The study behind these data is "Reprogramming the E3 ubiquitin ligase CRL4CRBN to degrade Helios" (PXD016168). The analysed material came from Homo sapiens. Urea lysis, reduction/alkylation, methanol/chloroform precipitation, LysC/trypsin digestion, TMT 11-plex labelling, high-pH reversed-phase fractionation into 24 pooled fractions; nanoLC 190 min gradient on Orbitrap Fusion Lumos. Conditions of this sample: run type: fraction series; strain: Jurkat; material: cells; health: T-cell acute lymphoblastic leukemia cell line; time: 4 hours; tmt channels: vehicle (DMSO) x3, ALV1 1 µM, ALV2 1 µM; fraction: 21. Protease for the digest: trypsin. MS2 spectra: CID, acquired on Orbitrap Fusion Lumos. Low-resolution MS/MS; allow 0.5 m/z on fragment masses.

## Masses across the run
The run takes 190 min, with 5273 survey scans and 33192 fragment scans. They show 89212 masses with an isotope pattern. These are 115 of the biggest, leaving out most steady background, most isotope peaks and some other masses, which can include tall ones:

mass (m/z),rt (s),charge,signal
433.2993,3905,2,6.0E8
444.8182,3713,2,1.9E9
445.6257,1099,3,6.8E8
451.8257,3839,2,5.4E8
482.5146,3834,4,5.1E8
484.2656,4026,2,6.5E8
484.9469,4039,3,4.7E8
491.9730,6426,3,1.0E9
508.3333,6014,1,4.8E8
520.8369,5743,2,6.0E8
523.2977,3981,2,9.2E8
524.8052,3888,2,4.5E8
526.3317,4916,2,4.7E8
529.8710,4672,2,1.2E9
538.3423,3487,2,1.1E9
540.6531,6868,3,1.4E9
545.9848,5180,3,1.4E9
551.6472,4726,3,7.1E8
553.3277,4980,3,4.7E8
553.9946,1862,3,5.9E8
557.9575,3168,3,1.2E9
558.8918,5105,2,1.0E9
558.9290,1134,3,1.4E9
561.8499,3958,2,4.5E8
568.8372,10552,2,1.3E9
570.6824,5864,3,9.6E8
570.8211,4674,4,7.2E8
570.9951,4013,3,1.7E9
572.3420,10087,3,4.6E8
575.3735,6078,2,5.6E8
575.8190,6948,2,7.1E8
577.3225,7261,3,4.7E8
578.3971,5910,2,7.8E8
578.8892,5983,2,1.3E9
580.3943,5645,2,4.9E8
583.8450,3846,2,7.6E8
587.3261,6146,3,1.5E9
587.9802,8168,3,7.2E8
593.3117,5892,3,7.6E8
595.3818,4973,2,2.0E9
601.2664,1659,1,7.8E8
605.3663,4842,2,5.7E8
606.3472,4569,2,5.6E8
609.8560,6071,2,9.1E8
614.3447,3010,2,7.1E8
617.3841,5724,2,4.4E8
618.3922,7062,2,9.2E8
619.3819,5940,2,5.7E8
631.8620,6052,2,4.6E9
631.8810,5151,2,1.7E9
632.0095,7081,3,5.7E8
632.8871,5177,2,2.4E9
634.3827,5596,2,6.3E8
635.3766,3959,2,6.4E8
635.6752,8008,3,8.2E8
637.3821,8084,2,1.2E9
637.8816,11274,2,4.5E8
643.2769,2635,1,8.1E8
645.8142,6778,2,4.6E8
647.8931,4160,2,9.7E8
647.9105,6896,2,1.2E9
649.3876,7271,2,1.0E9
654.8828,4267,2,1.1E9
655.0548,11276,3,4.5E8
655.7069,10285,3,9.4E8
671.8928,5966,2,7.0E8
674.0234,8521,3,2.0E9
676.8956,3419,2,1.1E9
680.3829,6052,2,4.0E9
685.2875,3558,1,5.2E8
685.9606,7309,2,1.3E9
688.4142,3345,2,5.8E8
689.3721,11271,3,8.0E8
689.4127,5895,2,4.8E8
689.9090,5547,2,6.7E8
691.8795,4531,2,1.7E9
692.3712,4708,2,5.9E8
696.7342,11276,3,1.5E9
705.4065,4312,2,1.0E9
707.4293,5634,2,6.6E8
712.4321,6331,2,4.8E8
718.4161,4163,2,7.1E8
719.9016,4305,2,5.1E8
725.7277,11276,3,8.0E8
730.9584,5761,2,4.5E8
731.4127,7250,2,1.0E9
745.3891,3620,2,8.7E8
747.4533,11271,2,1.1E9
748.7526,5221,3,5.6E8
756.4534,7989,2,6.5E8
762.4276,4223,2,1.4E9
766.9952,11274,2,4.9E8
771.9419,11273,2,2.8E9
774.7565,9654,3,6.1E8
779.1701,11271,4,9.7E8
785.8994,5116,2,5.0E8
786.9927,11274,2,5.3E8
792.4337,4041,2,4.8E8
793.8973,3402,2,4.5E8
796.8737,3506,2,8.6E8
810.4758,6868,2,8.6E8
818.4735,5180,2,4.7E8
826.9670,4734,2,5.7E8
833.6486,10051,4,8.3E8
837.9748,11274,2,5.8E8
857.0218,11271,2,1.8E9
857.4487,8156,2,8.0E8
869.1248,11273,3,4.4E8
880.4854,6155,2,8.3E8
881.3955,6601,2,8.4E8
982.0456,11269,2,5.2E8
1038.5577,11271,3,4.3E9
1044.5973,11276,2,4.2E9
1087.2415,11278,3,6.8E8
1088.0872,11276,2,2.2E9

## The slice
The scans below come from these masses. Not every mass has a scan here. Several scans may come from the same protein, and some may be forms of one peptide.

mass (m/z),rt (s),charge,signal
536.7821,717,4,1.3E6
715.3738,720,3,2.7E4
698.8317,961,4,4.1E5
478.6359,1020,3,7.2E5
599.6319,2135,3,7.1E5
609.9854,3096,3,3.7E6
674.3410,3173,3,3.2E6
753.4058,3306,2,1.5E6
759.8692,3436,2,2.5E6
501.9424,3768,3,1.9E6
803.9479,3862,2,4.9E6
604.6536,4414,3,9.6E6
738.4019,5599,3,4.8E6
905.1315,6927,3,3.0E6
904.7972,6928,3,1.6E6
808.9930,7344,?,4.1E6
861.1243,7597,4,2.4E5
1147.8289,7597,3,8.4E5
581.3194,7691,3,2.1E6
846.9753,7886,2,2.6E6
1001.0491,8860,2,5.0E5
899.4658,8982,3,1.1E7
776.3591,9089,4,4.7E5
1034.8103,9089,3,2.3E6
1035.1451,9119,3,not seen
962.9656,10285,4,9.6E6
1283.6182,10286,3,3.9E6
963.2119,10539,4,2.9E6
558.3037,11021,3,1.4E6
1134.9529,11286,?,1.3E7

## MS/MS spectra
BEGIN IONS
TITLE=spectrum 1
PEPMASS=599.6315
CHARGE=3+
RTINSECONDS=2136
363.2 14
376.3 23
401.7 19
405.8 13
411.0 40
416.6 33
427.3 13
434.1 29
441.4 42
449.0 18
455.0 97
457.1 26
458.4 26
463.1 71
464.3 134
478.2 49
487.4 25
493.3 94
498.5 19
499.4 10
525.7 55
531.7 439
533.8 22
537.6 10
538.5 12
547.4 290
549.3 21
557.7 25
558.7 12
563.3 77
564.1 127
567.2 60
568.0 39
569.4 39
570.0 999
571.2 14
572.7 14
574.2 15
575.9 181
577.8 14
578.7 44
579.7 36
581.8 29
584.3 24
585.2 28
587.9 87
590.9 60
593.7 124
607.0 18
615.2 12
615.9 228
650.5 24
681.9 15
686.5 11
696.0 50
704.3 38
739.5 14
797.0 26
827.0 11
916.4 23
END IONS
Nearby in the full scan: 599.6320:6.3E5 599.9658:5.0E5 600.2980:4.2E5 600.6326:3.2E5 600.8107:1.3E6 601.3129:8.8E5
Matched peaks: {"567.2": "y5", "704.3": "y6 +H", "916.4": "y8 +PD", "547.4": "b8++", "615.9": "b9++ +H", "696.0": "b10++ +C[+57.0215]", "464.3": "b10+++", "493.3": "b11+++ +S", "797.0": "b12++ +D", "531.7": "b12+++", "570.0": "b13+++ +D", "549.3": "y5-H2O", "593.7": "prec-H2O+++"}
ID: [+229.1629]-RPLLTAPDHC[+57.0215]SDDA [0.99]
Protein: RNA exonuclease 4 (REXO4, Q9GZR2)

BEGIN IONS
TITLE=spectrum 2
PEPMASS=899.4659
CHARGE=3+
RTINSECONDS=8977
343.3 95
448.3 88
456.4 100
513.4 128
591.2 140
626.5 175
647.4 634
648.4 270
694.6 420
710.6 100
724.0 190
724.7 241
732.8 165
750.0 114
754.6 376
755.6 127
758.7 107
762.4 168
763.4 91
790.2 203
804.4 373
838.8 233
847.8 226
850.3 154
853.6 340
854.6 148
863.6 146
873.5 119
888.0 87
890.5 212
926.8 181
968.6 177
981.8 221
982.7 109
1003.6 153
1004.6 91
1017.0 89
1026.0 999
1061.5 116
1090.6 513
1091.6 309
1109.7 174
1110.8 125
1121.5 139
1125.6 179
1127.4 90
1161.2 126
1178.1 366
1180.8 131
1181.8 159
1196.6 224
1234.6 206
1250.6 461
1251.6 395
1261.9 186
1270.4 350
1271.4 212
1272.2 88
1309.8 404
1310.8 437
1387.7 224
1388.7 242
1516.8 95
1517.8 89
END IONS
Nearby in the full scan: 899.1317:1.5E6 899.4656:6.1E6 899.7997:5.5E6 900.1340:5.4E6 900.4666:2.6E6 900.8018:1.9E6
Matched peaks: {"448.3": "y4", "647.4": "y6 +AQ", "762.4": "y7 +D", "890.5": "y8 +Q", "1003.6": "y9 +I", "1090.6": "y10 +S", "1250.6": "y11 +C[+57.0215]", "1387.7": "y12 +H", "694.6": "y12++", "1516.8": "y13 +E", "1121.5": "y20++", "343.3": "b1 +[+229.1629]-I", "456.4": "b2 +L", "513.4": "b3 +G", "626.5": "b4 +L", "754.6": "b5 +Q", "853.6": "b6 +V", "981.8": "b7 +Q", "1109.7": "b8 +Q", "1180.8": "b9 +A", "1309.8": "b10 +E", "724.0": "b11++ +H", "804.4": "b12++ +C[+57.0215]", "847.8": "b13++ +S", "1026.0": "b16++ +IQD", "1261.9": "b21++", "750.0": "y13-H2O++", "648.4": "y6 13C", "755.6": "b5 13C", "763.4": "y7 13C", "854.6": "b6 13C", "982.7": "b7 13C", "1004.6": "y9 13C", "1091.6": "y10 13C", "1110.8": "b8 13C", "1251.6": "y11 13C", "1388.7": "y12 13C", "1517.8": "y13 13C"}
ID: [+229.1629]-ILGLQVQQAEHC[+57.0215]SIQDAQAAMR [0.99]
Protein: RNA exonuclease 4 (REXO4, Q9GZR2)

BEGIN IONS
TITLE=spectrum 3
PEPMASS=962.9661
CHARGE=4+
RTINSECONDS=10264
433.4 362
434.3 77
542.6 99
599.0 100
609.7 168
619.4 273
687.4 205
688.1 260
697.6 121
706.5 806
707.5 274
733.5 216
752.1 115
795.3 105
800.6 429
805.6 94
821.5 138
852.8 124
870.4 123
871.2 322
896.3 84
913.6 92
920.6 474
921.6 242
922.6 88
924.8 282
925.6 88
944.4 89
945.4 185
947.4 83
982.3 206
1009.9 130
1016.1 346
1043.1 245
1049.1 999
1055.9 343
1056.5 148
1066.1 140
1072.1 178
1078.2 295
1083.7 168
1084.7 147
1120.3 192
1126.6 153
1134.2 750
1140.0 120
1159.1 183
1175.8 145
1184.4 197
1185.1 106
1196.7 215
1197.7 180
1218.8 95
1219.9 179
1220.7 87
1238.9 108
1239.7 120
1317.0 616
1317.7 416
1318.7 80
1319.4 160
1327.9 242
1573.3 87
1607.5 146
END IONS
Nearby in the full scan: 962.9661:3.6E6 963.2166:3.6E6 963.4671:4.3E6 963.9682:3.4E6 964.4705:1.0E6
Matched peaks: {"433.4": "y2 +GK[+229.1629]", "619.4": "y3 +W", "706.5": "y4 +S", "805.6": "y5 +V", "687.4": "y10++", "896.3": "y15++", "924.8": "y16++ +G", "982.3": "y17++ +D", "1055.9": "y18++ +F", "1120.3": "y19++ +E", "1184.4": "y20++ +Q", "1219.9": "y21++ +A", "1126.6": "y29+++", "821.5": "b6", "920.6": "b7 +V", "1083.7": "b8 +Y", "1196.7": "b9 +I", "1238.9": "b22++", "1317.0": "b23++ +R", "434.3": "y2 13C", "707.5": "y4 13C", "921.6": "b7 13C", "1197.7": "b9 13C"}
ID: [+229.1629]-NGADYAVYINTAQEFDGSDSGARPDEAVSWGK[+229.1629] [0.99]
Protein: Deoxyhypusine synthase (DHPS, P49366)

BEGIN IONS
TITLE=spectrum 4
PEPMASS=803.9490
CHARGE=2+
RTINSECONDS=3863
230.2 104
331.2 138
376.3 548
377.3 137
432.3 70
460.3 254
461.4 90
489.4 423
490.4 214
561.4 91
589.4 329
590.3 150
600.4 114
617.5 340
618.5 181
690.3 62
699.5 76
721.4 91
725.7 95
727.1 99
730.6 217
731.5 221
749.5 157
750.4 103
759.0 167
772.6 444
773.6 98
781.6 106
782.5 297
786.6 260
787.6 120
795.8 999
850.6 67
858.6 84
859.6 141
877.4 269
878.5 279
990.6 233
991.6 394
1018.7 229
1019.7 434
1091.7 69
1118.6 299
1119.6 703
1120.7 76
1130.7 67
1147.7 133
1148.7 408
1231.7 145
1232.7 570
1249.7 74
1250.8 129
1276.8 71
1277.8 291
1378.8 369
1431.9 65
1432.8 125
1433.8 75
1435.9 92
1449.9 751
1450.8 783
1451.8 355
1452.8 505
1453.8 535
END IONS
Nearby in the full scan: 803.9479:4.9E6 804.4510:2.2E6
Matched peaks: {"376.3": "y1 +K[+229.1629]", "489.4": "y2 +L", "617.5": "y3 +Q", "730.6": "y4 +L", "858.6": "y5 +Q", "1018.7": "y6 +C[+57.0215]", "1147.7": "y7 +E", "1276.8": "y8 +E", "331.2": "b1 +[+229.1629]-T", "460.3": "b2 +E", "589.4": "b3 +E", "749.5": "b4 +C[+57.0215]", "877.4": "b5 +Q", "990.6": "b6 +L", "1118.6": "b7 +Q", "1231.7": "b8 +L", "600.4": "y3-NH3", "1130.7": "y7-NH3", "432.3": "a2", "561.4": "a3", "721.4": "a4", "377.3": "y1 13C", "461.4": "b2 13C", "590.3": "b3 13C", "618.5": "y3 13C"}
ID: [+229.1629]-TEEC[+57.0215]QLQLK[+229.1629] [0.99]
Protein: Protein phosphatase 1 regulatory subunit 21 (PPP1R21, Q6ZMI0)

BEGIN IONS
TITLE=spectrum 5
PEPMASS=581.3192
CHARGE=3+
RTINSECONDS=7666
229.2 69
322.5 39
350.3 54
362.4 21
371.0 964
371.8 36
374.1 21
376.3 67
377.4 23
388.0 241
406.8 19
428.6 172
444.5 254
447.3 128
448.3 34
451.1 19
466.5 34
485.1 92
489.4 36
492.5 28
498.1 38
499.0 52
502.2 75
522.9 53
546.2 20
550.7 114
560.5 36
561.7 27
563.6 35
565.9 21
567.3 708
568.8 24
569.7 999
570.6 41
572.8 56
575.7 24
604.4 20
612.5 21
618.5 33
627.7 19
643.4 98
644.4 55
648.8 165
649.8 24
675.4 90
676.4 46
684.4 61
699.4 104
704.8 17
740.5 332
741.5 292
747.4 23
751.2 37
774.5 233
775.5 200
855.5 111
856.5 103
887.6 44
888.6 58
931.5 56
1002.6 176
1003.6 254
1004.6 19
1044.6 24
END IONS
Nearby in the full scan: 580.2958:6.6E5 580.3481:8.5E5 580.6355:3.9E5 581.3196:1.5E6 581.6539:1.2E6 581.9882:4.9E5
Matched peaks: {"447.3": "y4", "643.4": "y6 +PV", "740.5": "y7 +P", "371.0": "y7++", "855.5": "y8 +D", "428.6": "y8++", "485.1": "y9++ +L", "618.5": "b3 +[+229.1629]-TTW", "675.4": "b4 +G", "774.5": "b5 +V", "388.0": "b5++", "887.6": "b6 +L", "444.5": "b6++", "1002.6": "b7 +D", "550.7": "b8++ +P", "648.8": "b10++ +PV", "448.3": "y4 13C", "676.4": "b4 13C"}
ID: [+229.1629]-TTWGVLDPPVGNTR [0.99]
Protein: Serine/threonine-protein phosphatase 6 regulatory subunit 3 (PPP6R3, Q5H9R7)

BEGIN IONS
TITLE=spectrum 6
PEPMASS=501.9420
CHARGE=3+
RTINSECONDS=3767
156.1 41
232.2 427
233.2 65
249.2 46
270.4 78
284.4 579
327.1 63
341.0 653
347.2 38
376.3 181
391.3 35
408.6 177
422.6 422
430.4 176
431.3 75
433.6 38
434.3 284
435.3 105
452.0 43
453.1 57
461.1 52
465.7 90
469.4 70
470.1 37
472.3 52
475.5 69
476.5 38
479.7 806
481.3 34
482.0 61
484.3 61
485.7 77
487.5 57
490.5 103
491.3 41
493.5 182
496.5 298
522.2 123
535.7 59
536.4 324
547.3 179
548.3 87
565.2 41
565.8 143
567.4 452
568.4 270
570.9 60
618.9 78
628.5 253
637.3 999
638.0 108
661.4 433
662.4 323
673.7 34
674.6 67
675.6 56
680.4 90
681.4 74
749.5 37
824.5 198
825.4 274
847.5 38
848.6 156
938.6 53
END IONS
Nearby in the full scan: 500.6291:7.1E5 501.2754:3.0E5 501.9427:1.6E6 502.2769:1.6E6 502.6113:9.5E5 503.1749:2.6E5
Matched peaks: {"232.2": "y2 +GR", "347.2": "y3 +D", "434.3": "y4 +S", "547.3": "y5 +I", "661.4": "y6 +N", "824.5": "y7 +Y", "469.4": "y8++ +L", "430.4": "b2 +[+229.1629]-SL", "567.4": "b3 +H", "284.4": "b3++", "680.4": "b4 +L", "341.0": "b4++", "422.6": "b5++ +Y", "479.7": "b6++ +N", "637.3": "b9++ +ISD", "435.3": "y4 13C", "548.3": "y5 13C"}
ID: [+229.1629]-SLHLYNISDGR [0.99]
Protein: RAB6A-GEF complex partner protein 2 (RGP1, Q92546)

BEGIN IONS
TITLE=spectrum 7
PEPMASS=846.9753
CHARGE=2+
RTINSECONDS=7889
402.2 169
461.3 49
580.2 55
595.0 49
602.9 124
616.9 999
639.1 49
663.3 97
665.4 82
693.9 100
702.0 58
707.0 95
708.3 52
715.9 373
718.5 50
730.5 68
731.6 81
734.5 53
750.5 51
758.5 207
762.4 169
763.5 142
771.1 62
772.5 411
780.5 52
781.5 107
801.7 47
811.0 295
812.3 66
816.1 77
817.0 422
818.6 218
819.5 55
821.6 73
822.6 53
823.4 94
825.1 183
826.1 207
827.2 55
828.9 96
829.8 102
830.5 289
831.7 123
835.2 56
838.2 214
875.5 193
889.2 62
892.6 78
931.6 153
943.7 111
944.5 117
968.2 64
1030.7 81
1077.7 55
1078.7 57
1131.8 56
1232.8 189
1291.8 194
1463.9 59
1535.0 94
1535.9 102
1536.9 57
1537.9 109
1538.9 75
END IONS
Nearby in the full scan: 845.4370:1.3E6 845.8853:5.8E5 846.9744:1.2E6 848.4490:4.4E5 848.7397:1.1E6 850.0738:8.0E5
Matched peaks: {"461.3": "y4", "818.6": "y5 +K[+229.1629]", "931.6": "y6 +L", "1030.7": "y7 +V", "1131.8": "y8 +T", "1291.8": "y9 +C[+57.0215]", "402.2": "b2 +[+229.1629]-GD", "663.3": "b4 +C[+57.0215]T", "762.4": "b5 +V", "875.5": "b6 +L", "1232.8": "b7 +K[+229.1629]", "616.9": "b7++", "715.9": "b9++ +PT", "772.5": "b10++ +L", "734.5": "a5", "838.2": "prec-H2O++", "819.5": "y5 13C"}
ID: [+229.1629]-GDC[+57.0215]TVLK[+229.1629]PTLM [0.99]
Protein: Long-chain-fatty-acid--CoA ligase 4 (ACSL4, O60488)

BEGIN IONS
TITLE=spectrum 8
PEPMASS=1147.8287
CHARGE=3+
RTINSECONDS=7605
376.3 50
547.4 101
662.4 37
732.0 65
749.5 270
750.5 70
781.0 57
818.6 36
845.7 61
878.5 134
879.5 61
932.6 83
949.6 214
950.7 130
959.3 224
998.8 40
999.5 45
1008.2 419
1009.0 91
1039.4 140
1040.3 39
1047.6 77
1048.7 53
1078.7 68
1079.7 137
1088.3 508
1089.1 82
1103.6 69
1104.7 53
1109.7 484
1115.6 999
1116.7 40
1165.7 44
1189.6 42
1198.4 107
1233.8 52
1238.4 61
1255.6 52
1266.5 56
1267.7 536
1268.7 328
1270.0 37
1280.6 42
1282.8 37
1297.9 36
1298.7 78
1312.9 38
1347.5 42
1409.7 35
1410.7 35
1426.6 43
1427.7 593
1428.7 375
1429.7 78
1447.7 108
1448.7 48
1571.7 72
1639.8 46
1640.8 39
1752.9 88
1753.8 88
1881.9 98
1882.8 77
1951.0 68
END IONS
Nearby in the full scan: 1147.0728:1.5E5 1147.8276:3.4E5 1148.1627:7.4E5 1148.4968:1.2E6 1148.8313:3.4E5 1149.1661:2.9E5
Matched peaks: {"376.3": "y1 +K[+229.1629]", "547.4": "y3 +GN", "662.4": "y4 +D", "749.5": "y5 +S", "878.5": "y6 +E", "949.6": "y7 +A", "1078.7": "y8 +E", "1165.7": "y9 +S", "1280.6": "y10 +D", "1447.7": "y11 +S[+79.9663]", "781.0": "y12++ +L", "845.7": "y13++ +E", "1008.2": "y16++ +PDL", "1088.3": "y17++ +C[+57.0215]", "1255.6": "y20++ +DGY", "1312.9": "y21++ +N", "818.6": "b5", "932.6": "b6 +N", "1047.6": "b7 +D", "1104.7": "b8 +G", "1267.7": "b9 +Y", "1427.7": "b10 +C[+57.0215]", "1639.8": "b12 +PD", "1752.9": "b13 +L", "1881.9": "b14 +E", "1282.8": "b20++", "732.0": "y12-H3PO4++", "1039.4": "y17-H3PO4++", "1409.7": "b10-H2O", "1410.7": "b10-NH3", "1233.8": "b20-H3PO4++", "959.3": "y16-H3PO4++ or y15++", "1198.4": "y19++ or b19-H3PO4++", "1115.6": "prec-H3PO4+++", "750.5": "y5 13C", "879.5": "y6 13C", "950.7": "y7 13C", "1048.7": "b7 13C", "1268.7": "b9 13C", "1428.7": "b10 13C", "1448.7": "y11 13C", "1640.8": "b12 13C", "1753.8": "b13 13C", "1882.8": "b14 13C"}
ID: [+229.1629]-APYQENDGYC[+57.0215]PDLELS[+79.9663]DSEAESDGNK[+229.1629] [0.95]
Protein: Protein Jade-3 (JADE3, Q92613)

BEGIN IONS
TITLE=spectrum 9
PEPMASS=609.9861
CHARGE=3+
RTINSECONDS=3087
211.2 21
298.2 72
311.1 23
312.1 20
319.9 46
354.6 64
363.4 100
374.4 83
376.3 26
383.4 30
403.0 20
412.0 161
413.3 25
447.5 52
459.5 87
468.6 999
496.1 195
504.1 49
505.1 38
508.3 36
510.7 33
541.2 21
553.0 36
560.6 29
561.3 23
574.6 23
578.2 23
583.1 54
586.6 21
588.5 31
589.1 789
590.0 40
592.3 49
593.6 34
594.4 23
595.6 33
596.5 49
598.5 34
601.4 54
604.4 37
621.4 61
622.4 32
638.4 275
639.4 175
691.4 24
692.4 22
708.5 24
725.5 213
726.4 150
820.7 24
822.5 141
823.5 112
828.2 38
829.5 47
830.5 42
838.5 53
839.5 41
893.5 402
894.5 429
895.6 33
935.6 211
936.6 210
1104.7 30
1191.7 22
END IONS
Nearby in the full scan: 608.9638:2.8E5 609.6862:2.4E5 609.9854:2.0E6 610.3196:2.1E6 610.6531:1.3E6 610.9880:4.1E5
Matched peaks: {"413.3": "y3 +THR", "638.4": "y5 +PQ", "319.9": "y5++", "725.5": "y6 +S", "363.4": "y6++", "838.5": "y7 +L", "935.6": "y8 +P", "468.6": "y8++", "504.1": "y9++ +A", "508.3": "b2 +[+229.1629]-M[+15.9949]M", "822.5": "b6", "412.0": "b6++", "893.5": "b7 +A", "496.1": "b8++ +P", "459.5": "y8-H2O++", "374.4": "y11+++ or b5-H2O++"}
ID: [+229.1629]-M[+15.9949]MLSGGAPLSPQTHR [0.95]; [+229.1629]-MM[+15.9949]LSGGAPLSPQTHR [0.05]
The fragments leave the site open.
Protein: Long-chain-fatty-acid--CoA ligase 4 (ACSL4, O60488)

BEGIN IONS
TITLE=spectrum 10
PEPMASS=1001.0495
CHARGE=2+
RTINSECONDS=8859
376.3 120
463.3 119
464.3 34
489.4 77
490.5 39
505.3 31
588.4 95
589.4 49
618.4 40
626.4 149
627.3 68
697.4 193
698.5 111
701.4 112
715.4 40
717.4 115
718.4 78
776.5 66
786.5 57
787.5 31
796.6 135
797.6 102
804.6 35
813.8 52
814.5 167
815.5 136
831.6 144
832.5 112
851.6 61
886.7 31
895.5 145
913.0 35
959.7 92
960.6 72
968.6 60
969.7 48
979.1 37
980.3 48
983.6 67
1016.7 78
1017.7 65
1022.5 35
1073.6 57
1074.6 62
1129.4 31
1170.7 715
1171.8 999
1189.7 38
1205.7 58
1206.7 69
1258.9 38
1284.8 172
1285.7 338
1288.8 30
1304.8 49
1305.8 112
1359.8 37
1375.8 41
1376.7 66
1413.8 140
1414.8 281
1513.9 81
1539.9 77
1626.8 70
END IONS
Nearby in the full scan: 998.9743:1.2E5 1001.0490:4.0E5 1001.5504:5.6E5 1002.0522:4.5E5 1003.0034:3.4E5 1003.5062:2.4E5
Matched peaks: {"463.3": "y2 +SK[+229.1629]", "626.4": "y3 +Y", "697.4": "y4 +A", "796.6": "y5 +V", "959.7": "y6 +Y", "1016.7": "y7 +G", "1073.6": "y8 +G", "1170.7": "y9 +P", "1284.8": "y10 +N", "1413.8": "y11 +E", "489.4": "b4", "588.4": "b5 +V", "717.4": "b6 +E", "831.6": "b7 +N", "1205.7": "b11", "1304.8": "b12 +V", "1375.8": "b13 +A", "814.5": "b7-NH3", "968.6": "b9-NH3", "376.3": "b3 or y1", "464.3": "y2 13C", "589.4": "b5 13C", "627.3": "y3 13C", "698.5": "y4 13C"}
ID: LVYLVENPGGYVAYSK[+229.1629] [0.99]
Protein: Transferrin receptor protein 1 (TFRC, P02786)

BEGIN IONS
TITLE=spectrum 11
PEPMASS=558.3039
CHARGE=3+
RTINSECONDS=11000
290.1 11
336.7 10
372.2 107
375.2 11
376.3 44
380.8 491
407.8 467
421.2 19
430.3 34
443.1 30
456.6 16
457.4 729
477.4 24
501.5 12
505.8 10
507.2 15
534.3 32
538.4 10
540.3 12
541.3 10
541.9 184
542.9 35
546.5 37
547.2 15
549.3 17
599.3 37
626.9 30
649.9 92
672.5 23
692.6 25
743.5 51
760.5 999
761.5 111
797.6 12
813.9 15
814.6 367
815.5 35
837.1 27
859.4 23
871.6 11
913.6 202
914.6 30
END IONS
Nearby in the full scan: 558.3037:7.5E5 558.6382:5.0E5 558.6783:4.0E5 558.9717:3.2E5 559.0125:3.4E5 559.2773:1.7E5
Matched peaks: {"534.3": "y4", "760.5": "y6 +PE", "380.8": "y6++", "859.4": "y7 +V", "430.3": "y7++", "672.5": "b4", "743.5": "b5 +A", "814.6": "b6 +A", "407.8": "b6++", "913.6": "b7 +V", "457.4": "b7++", "626.9": "b10++ +PEI", "692.6": "b11++ +M", "761.5": "y6 13C", "815.5": "b6 13C", "914.6": "b7 13C"}
ID: [+229.1629]-PTLMAAVPEIMDR [0.99]
Protein: Long-chain-fatty-acid--CoA ligase 4 (ACSL4, O60488) (or a close relative)

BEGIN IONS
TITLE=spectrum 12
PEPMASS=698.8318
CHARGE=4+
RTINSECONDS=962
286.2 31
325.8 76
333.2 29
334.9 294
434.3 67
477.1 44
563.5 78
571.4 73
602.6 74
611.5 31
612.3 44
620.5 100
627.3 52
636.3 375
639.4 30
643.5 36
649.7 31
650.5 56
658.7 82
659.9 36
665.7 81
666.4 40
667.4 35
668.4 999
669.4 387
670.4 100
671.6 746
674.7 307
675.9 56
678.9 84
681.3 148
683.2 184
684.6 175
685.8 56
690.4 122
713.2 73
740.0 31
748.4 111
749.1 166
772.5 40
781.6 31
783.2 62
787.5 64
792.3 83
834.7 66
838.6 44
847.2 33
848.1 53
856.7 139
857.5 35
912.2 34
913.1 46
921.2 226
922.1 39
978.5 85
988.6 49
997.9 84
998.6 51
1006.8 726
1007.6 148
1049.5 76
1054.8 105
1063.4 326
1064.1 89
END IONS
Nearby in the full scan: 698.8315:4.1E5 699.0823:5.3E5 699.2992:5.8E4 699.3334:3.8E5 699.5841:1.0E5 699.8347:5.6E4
Matched peaks: {"333.2": "y3 +SAR", "434.3": "y4 +T", "571.4": "y5 +H", "668.4": "y6 +P", "334.9": "y6++", "838.6": "y8 +GL", "834.7": "y16++", "674.7": "y19+++ +SEH", "643.5": "b4", "772.5": "b5 +E", "988.6": "b7 +SE", "620.5": "b9++ +HN", "748.4": "b12++ +QGA", "856.7": "b14++ +SE", "921.2": "b15++ +E", "1006.8": "b17++ +NG", "1063.4": "b18++ +L", "684.6": "b10++ or y13++", "669.4": "y6 13C"}
ID: [+229.1629]-VANEESEHNQGASEENGLPHTSAR [0.99]
Protein: Isoform 3 of Short transient receptor potential channel 4-associated protein (TRPC4AP, Q8TEL6-3)

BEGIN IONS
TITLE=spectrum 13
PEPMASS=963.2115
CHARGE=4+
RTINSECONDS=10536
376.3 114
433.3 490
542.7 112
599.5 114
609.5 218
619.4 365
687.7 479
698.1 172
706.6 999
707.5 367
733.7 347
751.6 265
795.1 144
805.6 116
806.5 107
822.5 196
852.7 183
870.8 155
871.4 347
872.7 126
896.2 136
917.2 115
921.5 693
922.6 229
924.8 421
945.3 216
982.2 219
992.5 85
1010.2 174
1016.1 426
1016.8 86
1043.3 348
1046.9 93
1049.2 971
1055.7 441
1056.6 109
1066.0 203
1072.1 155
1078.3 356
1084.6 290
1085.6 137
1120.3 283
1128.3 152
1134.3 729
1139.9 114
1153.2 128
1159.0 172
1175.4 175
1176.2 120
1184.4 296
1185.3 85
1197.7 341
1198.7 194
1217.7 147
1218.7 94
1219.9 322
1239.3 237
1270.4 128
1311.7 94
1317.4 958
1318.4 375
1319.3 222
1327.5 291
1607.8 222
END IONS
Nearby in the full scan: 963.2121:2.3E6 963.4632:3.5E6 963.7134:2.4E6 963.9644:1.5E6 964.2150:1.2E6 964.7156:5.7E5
Compared with scan 3, the neutral mass is about 0.98 Da heavier. Recurring here: scan 3's y10++, y15++, y16++, y17++, y18++, y19++, y20++ and y21++.
Matched peaks: {"376.3": "y1 +K[+229.1629]", "433.3": "y2 +G", "619.4": "y3 +W", "706.6": "y4 +S", "805.6": "y5 +V", "1217.7": "y9", "609.5": "y9++", "687.7": "y10++ +R", "795.1": "y13++ +SGA", "852.7": "y14++ +D", "896.2": "y15++ +S", "924.8": "y16++ +G", "982.2": "y17++ +D", "1055.7": "y18++ +F", "1120.3": "y19++ +E", "1184.4": "y20++ +Q", "1219.9": "y21++ +A", "1270.4": "y22++ +T", "1327.5": "y23++ +N", "1010.2": "y26+++ +VYI", "822.5": "b6", "921.5": "b7 +V", "1084.6": "b8 +Y", "1197.7": "b9 +I", "599.5": "b9++", "1311.7": "b10 +N", "1239.3": "b22++", "1317.4": "b23++ +R", "751.6": "y12++ or b5", "1175.4": "b20++ or y20-H2O++", "707.5": "y4 13C", "922.6": "b7 13C", "1085.6": "b8 13C", "1198.7": "b9 13C", "1218.7": "y9 13C"}
ID: [+229.1629]-N[+0.9840]GADYAVYINTAQEFDGSDSGARPDEAVSWGK[+229.1629] [0.90]
Protein: Deoxyhypusine synthase (DHPS, P49366)

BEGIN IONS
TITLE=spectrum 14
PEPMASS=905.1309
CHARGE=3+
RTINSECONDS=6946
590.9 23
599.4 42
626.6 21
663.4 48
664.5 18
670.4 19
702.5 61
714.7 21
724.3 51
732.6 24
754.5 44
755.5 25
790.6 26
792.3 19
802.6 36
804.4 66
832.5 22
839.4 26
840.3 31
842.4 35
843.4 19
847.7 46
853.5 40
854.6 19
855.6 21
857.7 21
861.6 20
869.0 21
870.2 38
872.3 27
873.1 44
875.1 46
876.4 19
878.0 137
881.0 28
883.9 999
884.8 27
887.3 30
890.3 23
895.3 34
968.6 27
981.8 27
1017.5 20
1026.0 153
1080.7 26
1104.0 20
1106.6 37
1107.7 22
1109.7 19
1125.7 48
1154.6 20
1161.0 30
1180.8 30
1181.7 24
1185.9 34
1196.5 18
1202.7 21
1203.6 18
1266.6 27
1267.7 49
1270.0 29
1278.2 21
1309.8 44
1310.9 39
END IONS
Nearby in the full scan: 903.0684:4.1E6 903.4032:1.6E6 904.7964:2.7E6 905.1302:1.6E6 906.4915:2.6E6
Matched peaks: {"663.4": "y6", "1106.6": "y10", "1266.6": "y11 +C[+57.0215]", "626.6": "b4", "754.5": "b5 +Q", "853.5": "b6 +V", "1180.8": "b9 +QQA", "1309.8": "b10 +E", "1026.0": "b16++", "664.5": "y6 13C", "755.5": "b5 13C", "854.6": "b6 13C", "1107.7": "y10 13C", "1181.7": "b9 13C", "1310.9": "b10 13C"}
ID: [+229.1629]-ILGLQVQQAEHC[+57.0215]SIQDAQAAM[+15.9949]R isolated at M+1 [0.65]; [+229.1629]-ILGLQVQQAEHC[+57.0215]SIQ[+0.9840]DAQAAM[+15.9949]R [0.25]; [+229.1629]-ILGLQVQQ[+0.9840]AEHC[+57.0215]SIQDAQAAM[+15.9949]R [0.05]
Either deamidation, or the instrument picked a heavier isotope.
Protein: RNA exonuclease 4 (REXO4, Q9GZR2)

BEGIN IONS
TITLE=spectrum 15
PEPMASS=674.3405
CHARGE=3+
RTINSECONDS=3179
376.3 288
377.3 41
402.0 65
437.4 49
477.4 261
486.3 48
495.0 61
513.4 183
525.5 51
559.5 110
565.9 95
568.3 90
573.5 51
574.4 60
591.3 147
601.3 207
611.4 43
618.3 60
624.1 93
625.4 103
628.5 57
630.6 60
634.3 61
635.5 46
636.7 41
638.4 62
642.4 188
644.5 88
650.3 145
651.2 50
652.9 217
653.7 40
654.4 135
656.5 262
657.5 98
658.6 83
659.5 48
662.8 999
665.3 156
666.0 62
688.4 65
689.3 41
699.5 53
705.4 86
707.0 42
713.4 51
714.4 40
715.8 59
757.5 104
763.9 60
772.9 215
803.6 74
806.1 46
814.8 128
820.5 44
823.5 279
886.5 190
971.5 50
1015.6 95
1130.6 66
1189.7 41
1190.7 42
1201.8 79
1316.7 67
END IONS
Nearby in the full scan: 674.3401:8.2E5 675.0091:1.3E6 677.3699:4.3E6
Matched peaks: {"376.3": "y1 +K[+229.1629]", "477.4": "y2 +T", "591.3": "y3 +N", "705.4": "y4 +N", "820.5": "y5 +D", "568.3": "y8++ +EN[+0.9840]A", "513.4": "b3 +[+229.1629]-LAV", "628.5": "b4 +D", "757.5": "b5 +E", "886.5": "b6 +E", "1015.6": "b7 +E", "1130.6": "b8 +N[+0.9840]", "565.9": "b8++", "601.3": "b9++ +A", "1316.7": "b10 +D", "715.8": "b11++ +N", "772.9": "b12++ +N", "823.5": "b13++ +T", "573.5": "y3-H2O", "574.4": "y3-NH3", "559.5": "y8-H2O++", "707.0": "b11-H2O++", "763.9": "b12-H2O++", "377.3": "y1 13C"}
ID: [+229.1629]-LAVDEEEN[+0.9840]ADNNTK[+229.1629] [0.98]
Protein: Transferrin receptor protein 1 (TFRC, P02786)

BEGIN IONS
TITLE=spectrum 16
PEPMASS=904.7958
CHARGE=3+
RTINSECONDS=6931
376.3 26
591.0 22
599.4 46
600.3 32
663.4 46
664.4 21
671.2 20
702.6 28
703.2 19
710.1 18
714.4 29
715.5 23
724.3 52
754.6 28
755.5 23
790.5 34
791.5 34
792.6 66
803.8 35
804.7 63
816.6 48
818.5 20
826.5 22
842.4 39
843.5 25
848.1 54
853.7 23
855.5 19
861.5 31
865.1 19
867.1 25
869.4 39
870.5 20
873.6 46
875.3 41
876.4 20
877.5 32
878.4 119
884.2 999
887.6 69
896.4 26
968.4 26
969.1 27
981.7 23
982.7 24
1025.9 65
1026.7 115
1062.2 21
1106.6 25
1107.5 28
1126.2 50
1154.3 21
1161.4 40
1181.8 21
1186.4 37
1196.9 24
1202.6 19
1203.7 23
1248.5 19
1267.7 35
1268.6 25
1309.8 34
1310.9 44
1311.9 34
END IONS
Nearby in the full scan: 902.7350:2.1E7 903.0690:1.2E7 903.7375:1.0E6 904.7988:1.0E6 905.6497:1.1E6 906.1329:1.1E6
Compared with scan 2, the neutral mass is about 15.99 Da heavier. Recurring here: scan 2's b5, b6, b7 and b10. Shifted by that mass, divided by the ion's charge: that scan's y6 to 663.4, y10 to 1106.6, y12++ to 702.6.
Matched peaks: {"663.4": "y6", "1106.6": "y10", "702.6": "y12++ +HC[+57.0215]", "754.6": "b5", "853.7": "b6 +V", "981.7": "b7 +Q", "1309.8": "b10 +QAE", "664.4": "y6 13C"}
ID: [+229.1629]-ILGLQVQQAEHC[+57.0215]SIQDAQAAM[+15.9949]R [0.90]
Protein: RNA exonuclease 4 (REXO4, Q9GZR2)

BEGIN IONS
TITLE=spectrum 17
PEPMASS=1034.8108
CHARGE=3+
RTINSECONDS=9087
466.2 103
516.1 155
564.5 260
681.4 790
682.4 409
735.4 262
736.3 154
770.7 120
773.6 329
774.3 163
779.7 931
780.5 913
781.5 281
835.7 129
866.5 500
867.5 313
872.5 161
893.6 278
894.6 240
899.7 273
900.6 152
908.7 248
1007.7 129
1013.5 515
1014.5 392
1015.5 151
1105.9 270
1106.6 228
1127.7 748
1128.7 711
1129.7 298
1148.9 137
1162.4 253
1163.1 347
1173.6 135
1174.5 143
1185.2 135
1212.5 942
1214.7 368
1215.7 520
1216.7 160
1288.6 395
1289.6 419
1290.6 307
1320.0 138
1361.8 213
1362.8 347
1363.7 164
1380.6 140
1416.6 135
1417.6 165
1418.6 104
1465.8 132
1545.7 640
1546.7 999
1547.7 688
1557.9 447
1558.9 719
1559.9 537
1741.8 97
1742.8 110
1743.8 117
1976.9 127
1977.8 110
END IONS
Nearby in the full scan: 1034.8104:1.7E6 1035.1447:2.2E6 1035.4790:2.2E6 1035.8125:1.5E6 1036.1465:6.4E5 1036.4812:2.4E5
Matched peaks: {"466.2": "y4", "681.4": "y6 +SQ", "780.5": "y7 +V", "893.6": "y8 +L", "516.1": "y9++ +H", "1127.7": "y10 +P", "564.5": "y10++", "1214.7": "y11 +S", "1361.8": "y12 +F", "1557.9": "y14 +PV", "779.7": "y14++", "735.4": "b5", "866.5": "b6 +M", "1013.5": "b7 +F", "1173.6": "b8 +C[+57.0215]", "1288.6": "b9 +D", "1416.6": "b10 +Q", "1545.7": "b11 +E", "1741.8": "b13 +PV", "1105.9": "b17++", "1162.4": "b18++ +L", "770.7": "y14-H2O++", "682.4": "y6 13C", "736.3": "b5 13C", "781.5": "y7 13C", "867.5": "b6 13C", "1014.5": "b7 13C", "1742.8": "b13 13C"}
ID: [+229.1629]-DSSSEMFC[+57.0215]DQEPVFSPHLVSQGSFR [0.99]
Protein: Protein Jade-3 (JADE3, Q92613)

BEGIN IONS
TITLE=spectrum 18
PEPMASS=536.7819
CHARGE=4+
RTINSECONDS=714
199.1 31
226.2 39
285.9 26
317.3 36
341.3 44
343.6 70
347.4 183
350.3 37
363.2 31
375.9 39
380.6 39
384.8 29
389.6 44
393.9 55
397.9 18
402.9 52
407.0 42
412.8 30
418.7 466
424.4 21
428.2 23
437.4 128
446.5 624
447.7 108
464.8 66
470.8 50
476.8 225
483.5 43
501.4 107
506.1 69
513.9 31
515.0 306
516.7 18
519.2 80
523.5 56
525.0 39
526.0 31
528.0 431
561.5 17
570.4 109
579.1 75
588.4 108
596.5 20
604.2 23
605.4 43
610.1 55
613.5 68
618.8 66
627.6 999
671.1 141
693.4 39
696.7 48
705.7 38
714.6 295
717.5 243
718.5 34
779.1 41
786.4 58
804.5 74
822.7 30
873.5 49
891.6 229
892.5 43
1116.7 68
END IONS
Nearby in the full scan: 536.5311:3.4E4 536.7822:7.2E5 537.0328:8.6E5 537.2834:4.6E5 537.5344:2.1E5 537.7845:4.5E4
Matched peaks: {"596.5": "y5", "693.4": "y6 +P", "347.4": "y6++", "515.0": "y9++ +HPT", "579.1": "y10++ +Q", "418.7": "y11+++ +P", "671.1": "y12++ +S", "714.6": "y13++ +S", "476.8": "y13+++", "779.1": "y14++ +E", "822.7": "y15++ +S", "317.3": "b1 +[+229.1629]-S", "501.4": "b3 +PS", "588.4": "b4 +S", "717.5": "b5 +E", "804.5": "b6 +S", "1116.7": "b9 +SPQ", "786.4": "b6-H2O", "437.4": "y8-H2O++ or b7-H2O++", "446.5": "y8++ or b7++", "627.6": "y11++ or b10++", "891.6": "b7 or y8", "718.5": "b5 13C"}
ID: [+229.1629]-SPSSESSPQHPTPPARPR [0.99]
Protein: Dual specificity mitogen-activated protein kinase kinase 7 (MAP2K7, O14733)

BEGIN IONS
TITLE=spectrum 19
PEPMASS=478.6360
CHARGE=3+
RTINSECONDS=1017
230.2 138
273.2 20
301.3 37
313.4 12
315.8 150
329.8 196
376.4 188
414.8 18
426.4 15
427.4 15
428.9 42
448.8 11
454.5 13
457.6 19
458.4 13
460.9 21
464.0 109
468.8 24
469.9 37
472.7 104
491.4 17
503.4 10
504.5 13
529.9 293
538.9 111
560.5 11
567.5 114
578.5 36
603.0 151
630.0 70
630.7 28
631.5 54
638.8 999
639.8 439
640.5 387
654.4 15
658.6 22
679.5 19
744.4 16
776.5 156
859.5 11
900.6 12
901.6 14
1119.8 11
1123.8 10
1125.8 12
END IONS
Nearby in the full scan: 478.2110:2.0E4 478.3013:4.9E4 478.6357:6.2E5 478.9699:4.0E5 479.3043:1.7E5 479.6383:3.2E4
Matched peaks: {"376.4": "y1 +K[+229.1629]", "578.5": "y3 +SD", "679.5": "y4 +T", "776.5": "y5 +P", "567.5": "y6++ +K[+229.1629]", "301.3": "b1 +[+229.1629]-A", "658.6": "b2 +K[+229.1629]", "329.8": "b2++", "428.9": "b4++ +PT", "529.9": "b6++ +SD", "640.5": "b2-H2O"}
ID: [+229.1629]-AK[+229.1629]PTSDK[+229.1629] [0.99]
Protein: Long-chain-fatty-acid--CoA ligase 4 (ACSL4, O60488)

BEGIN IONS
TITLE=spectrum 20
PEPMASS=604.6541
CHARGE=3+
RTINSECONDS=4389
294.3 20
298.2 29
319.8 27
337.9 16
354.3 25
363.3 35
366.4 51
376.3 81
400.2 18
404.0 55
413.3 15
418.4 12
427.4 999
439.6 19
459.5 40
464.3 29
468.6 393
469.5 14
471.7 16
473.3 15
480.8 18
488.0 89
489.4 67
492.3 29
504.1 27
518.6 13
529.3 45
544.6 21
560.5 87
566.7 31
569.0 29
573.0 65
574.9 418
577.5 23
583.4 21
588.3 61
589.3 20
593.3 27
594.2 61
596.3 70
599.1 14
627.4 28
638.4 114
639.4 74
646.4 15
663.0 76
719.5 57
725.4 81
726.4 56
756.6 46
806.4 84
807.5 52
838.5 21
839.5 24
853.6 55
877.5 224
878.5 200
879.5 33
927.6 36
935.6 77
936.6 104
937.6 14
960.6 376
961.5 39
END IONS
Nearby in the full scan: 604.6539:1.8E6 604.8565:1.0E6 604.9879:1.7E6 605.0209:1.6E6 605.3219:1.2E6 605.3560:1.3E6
Against scan 9, the neutral mass is about 16.00 Da lighter. The peaks in common include that scan's y5, y6, y7, y8 and y8++. Shifted by that mass, divided by the ion's charge: scan 9's b2 to 492.3, b6 to 806.4, b7 to 877.5, b8++ to 488.0.
Matched peaks: {"638.4": "y5", "725.4": "y6 +S", "838.5": "y7 +L", "935.6": "y8 +P", "468.6": "y8++", "492.3": "b2 +[+229.1629]-MM", "806.4": "b6", "877.5": "b7 +A", "488.0": "b8++ +P", "464.3": "a2", "807.5": "b6 13C"}
ID: [+229.1629]-MMLSGGAPLSPQTHR [0.99]
Protein: Long-chain-fatty-acid--CoA ligase 4 (ACSL4, O60488)

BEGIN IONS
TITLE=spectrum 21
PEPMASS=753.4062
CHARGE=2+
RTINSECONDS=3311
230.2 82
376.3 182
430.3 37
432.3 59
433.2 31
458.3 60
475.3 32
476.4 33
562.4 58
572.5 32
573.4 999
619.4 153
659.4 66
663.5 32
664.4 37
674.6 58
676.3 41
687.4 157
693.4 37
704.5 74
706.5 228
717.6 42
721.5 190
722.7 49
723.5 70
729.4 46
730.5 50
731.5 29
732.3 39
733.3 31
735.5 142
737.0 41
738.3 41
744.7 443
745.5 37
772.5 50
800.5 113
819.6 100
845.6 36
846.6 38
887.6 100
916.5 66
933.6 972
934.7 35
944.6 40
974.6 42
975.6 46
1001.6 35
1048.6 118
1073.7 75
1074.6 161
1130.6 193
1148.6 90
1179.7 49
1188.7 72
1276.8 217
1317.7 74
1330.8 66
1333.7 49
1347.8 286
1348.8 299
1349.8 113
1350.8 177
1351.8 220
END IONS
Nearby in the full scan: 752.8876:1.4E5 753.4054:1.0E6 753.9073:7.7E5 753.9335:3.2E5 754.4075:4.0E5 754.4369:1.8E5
Matched peaks: {"376.3": "y1 +K[+229.1629]", "562.4": "y3 +GE", "619.4": "y4 +G", "706.5": "y5 +S", "819.6": "y6 +L", "933.6": "y7 +N", "1048.6": "y8 +D", "1179.7": "y9 +M", "458.3": "b2 +[+229.1629]-PM", "573.4": "b3 +D", "687.4": "b4 +N", "800.5": "b5 +L", "887.6": "b6 +S", "944.6": "b7 +G", "1001.6": "b8 +G", "1130.6": "b9 +E", "430.3": "a2", "659.4": "a4", "772.5": "a5", "744.7": "prec-H2O++", "934.7": "y7 13C"}
ID: [+229.1629]-PMDNLSGGEK[+229.1629] [0.99]
Protein: Structural maintenance of chromosomes protein 1A (SMC1A, Q14683) (or a close relative)

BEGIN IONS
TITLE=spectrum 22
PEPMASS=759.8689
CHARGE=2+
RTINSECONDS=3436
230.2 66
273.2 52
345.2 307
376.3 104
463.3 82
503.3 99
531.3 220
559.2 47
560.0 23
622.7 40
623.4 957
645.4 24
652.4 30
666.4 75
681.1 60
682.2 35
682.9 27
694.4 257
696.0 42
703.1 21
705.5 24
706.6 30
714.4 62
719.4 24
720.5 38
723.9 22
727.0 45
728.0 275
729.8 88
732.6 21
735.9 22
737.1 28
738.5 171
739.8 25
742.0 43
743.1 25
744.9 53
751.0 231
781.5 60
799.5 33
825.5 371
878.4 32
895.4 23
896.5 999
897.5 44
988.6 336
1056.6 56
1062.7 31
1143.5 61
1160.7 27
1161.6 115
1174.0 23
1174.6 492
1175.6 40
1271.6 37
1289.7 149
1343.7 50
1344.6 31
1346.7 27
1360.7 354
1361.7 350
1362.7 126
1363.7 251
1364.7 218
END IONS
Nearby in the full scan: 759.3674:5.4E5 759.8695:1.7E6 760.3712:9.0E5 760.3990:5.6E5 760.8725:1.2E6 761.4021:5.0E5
Matched peaks: {"376.3": "y1 +K[+229.1629]", "463.3": "y2 +S", "623.4": "y3 +C[+57.0215]", "738.5": "y4 +D", "825.5": "y5 +S", "988.6": "y6 +Y", "1174.6": "y7 +W", "345.2": "b1 +[+229.1629]-D", "531.3": "b2 +W", "694.4": "b3 +Y", "781.5": "b4 +S", "896.5": "b5 +D", "1056.6": "b6 +C[+57.0215]", "1143.5": "b7 +S", "720.5": "y4-H2O", "878.4": "b5-H2O", "503.3": "a2", "666.4": "a3", "751.0": "prec-H2O++", "897.5": "b5 13C", "1175.6": "y7 13C"}
ID: [+229.1629]-DWYSDC[+57.0215]SK[+229.1629] [0.99]
Protein: Protein Mdm4 (MDM4, O15151)

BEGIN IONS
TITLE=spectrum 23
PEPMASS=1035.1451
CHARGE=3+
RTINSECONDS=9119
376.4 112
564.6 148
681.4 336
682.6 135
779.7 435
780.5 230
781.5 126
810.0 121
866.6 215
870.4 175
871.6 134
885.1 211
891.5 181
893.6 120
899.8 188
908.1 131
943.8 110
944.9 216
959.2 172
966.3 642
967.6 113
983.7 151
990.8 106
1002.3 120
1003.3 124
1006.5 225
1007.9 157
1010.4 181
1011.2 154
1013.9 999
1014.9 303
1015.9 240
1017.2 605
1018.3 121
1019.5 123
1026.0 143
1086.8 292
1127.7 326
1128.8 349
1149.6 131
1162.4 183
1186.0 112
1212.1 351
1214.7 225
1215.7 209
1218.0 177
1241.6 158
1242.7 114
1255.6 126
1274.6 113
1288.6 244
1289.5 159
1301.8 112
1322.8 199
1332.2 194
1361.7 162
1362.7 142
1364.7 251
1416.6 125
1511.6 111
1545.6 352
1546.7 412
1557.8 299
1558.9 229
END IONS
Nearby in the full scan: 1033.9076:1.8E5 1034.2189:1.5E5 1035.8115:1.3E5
Matched peaks: {"681.4": "y6", "780.5": "y7 +V", "893.6": "y8 +L", "1127.7": "y10 +PH", "564.6": "y10++", "1214.7": "y11 +S", "1361.7": "y12 +F", "1557.8": "y14 +PV", "779.7": "y14++", "908.1": "y16++ +QE", "891.5": "y23+++", "866.6": "b6", "1288.6": "b9 +FC[+57.0215]D", "1416.6": "b10 +Q", "1545.6": "b11 +E", "871.6": "b13++ +PV", "944.9": "b14++ +F", "1162.4": "b18++", "682.6": "y6 13C", "781.5": "y7 13C", "1215.7": "y11 13C", "1289.5": "b9 13C", "1362.7": "y12 13C", "1546.7": "b11 13C", "1558.9": "y14 13C"}
ID: [+229.1629]-DSSSEMFC[+57.0215]DQEPVFSPHLVSQGSFR isolated at M+1 [0.90]
Protein: Protein Jade-3 (JADE3, Q92613)

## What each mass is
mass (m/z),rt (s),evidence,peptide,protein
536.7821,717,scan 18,[+229.1629]-SPSSESSPQHPTPPARPR,MAP2K7
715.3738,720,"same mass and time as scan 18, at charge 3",[+229.1629]-SPSSESSPQHPTPPARPR,MAP2K7
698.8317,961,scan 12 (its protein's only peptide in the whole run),[+229.1629]-VANEESEHNQGASEENGLPHTSAR,TRPC4AP (rests on one peptide)
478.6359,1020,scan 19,[+229.1629]-AK[+229.1629]PTSDK[+229.1629],ACSL4
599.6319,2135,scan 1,[+229.1629]-RPLLTAPDHC[+57.0215]SDDA,REXO4
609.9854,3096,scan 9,[+229.1629]-M[+15.9949]MLSGGAPLSPQTHR (site uncertain),ACSL4
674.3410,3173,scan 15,[+229.1629]-LAVDEEEN[+0.9840]ADNNTK[+229.1629],TFRC
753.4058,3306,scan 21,[+229.1629]-PMDNLSGGEK[+229.1629],SMC1A (or a close relative)
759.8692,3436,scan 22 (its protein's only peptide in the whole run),[+229.1629]-DWYSDC[+57.0215]SK[+229.1629],MDM4 (rests on one peptide)
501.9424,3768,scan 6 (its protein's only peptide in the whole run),[+229.1629]-SLHLYNISDGR,RGP1 (rests on one peptide)
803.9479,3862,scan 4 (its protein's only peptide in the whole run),[+229.1629]-TEEC[+57.0215]QLQLK[+229.1629],PPP1R21 (rests on one peptide)
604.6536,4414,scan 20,[+229.1629]-MMLSGGAPLSPQTHR,ACSL4
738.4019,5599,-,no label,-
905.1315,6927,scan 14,[+229.1629]-ILGLQVQQAEHC[+57.0215]SIQDAQAAM[+15.9949]R isolated at M+1 (uncertain),REXO4
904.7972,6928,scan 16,[+229.1629]-ILGLQVQQAEHC[+57.0215]SIQDAQAAM[+15.9949]R,REXO4
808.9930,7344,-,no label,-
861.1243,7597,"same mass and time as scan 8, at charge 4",[+229.1629]-APYQENDGYC[+57.0215]PDLELS[+79.9663]DSEAESDGNK[+229.1629],JADE3
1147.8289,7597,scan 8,[+229.1629]-APYQENDGYC[+57.0215]PDLELS[+79.9663]DSEAESDGNK[+229.1629],JADE3
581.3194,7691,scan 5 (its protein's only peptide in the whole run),[+229.1629]-TTWGVLDPPVGNTR,PPP6R3 (rests on one peptide)
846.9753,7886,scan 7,[+229.1629]-GDC[+57.0215]TVLK[+229.1629]PTLM,ACSL4
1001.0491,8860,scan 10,LVYLVENPGGYVAYSK[+229.1629],TFRC
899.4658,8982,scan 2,[+229.1629]-ILGLQVQQAEHC[+57.0215]SIQDAQAAMR,REXO4
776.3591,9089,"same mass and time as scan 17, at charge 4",[+229.1629]-DSSSEMFC[+57.0215]DQEPVFSPHLVSQGSFR,JADE3
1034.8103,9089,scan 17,[+229.1629]-DSSSEMFC[+57.0215]DQEPVFSPHLVSQGSFR,JADE3
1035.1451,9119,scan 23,[+229.1629]-DSSSEMFC[+57.0215]DQEPVFSPHLVSQGSFR isolated at M+1,JADE3
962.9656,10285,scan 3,[+229.1629]-NGADYAVYINTAQEFDGSDSGARPDEAVSWGK[+229.1629],DHPS
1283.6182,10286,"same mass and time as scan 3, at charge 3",[+229.1629]-NGADYAVYINTAQEFDGSDSGARPDEAVSWGK[+229.1629],DHPS
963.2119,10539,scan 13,[+229.1629]-N[+0.9840]GADYAVYINTAQEFDGSDSGARPDEAVSWGK[+229.1629],DHPS
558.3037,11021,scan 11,[+229.1629]-PTLMAAVPEIMDR,ACSL4 (or a close relative)
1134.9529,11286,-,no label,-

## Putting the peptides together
- Scans 1, 2, 14 and 16: 2 peptides of RNA exonuclease 4 (REXO4, Q9GZR2). These scans cover residues 371-392 and 409-422 of its 422 residues.
- Scans 7, 9, 11, 19 and 20: 4 peptides of Long-chain-fatty-acid--CoA ligase 4 (ACSL4, O60488). These scans cover residues 48-54, 361-380 and 438-452 of its 711 residues. 1 of the peptides could also come from a close relative.
- Scans 8, 17 and 23: 2 peptides of Protein Jade-3 (JADE3, Q92613). These scans cover residues 681-705 and 759-784 of its 823 residues.
- Scans 10 and 15: 2 peptides of Transferrin receptor protein 1 (TFRC, P02786). These scans cover residues 40-53 and 209-224 of its 760 residues.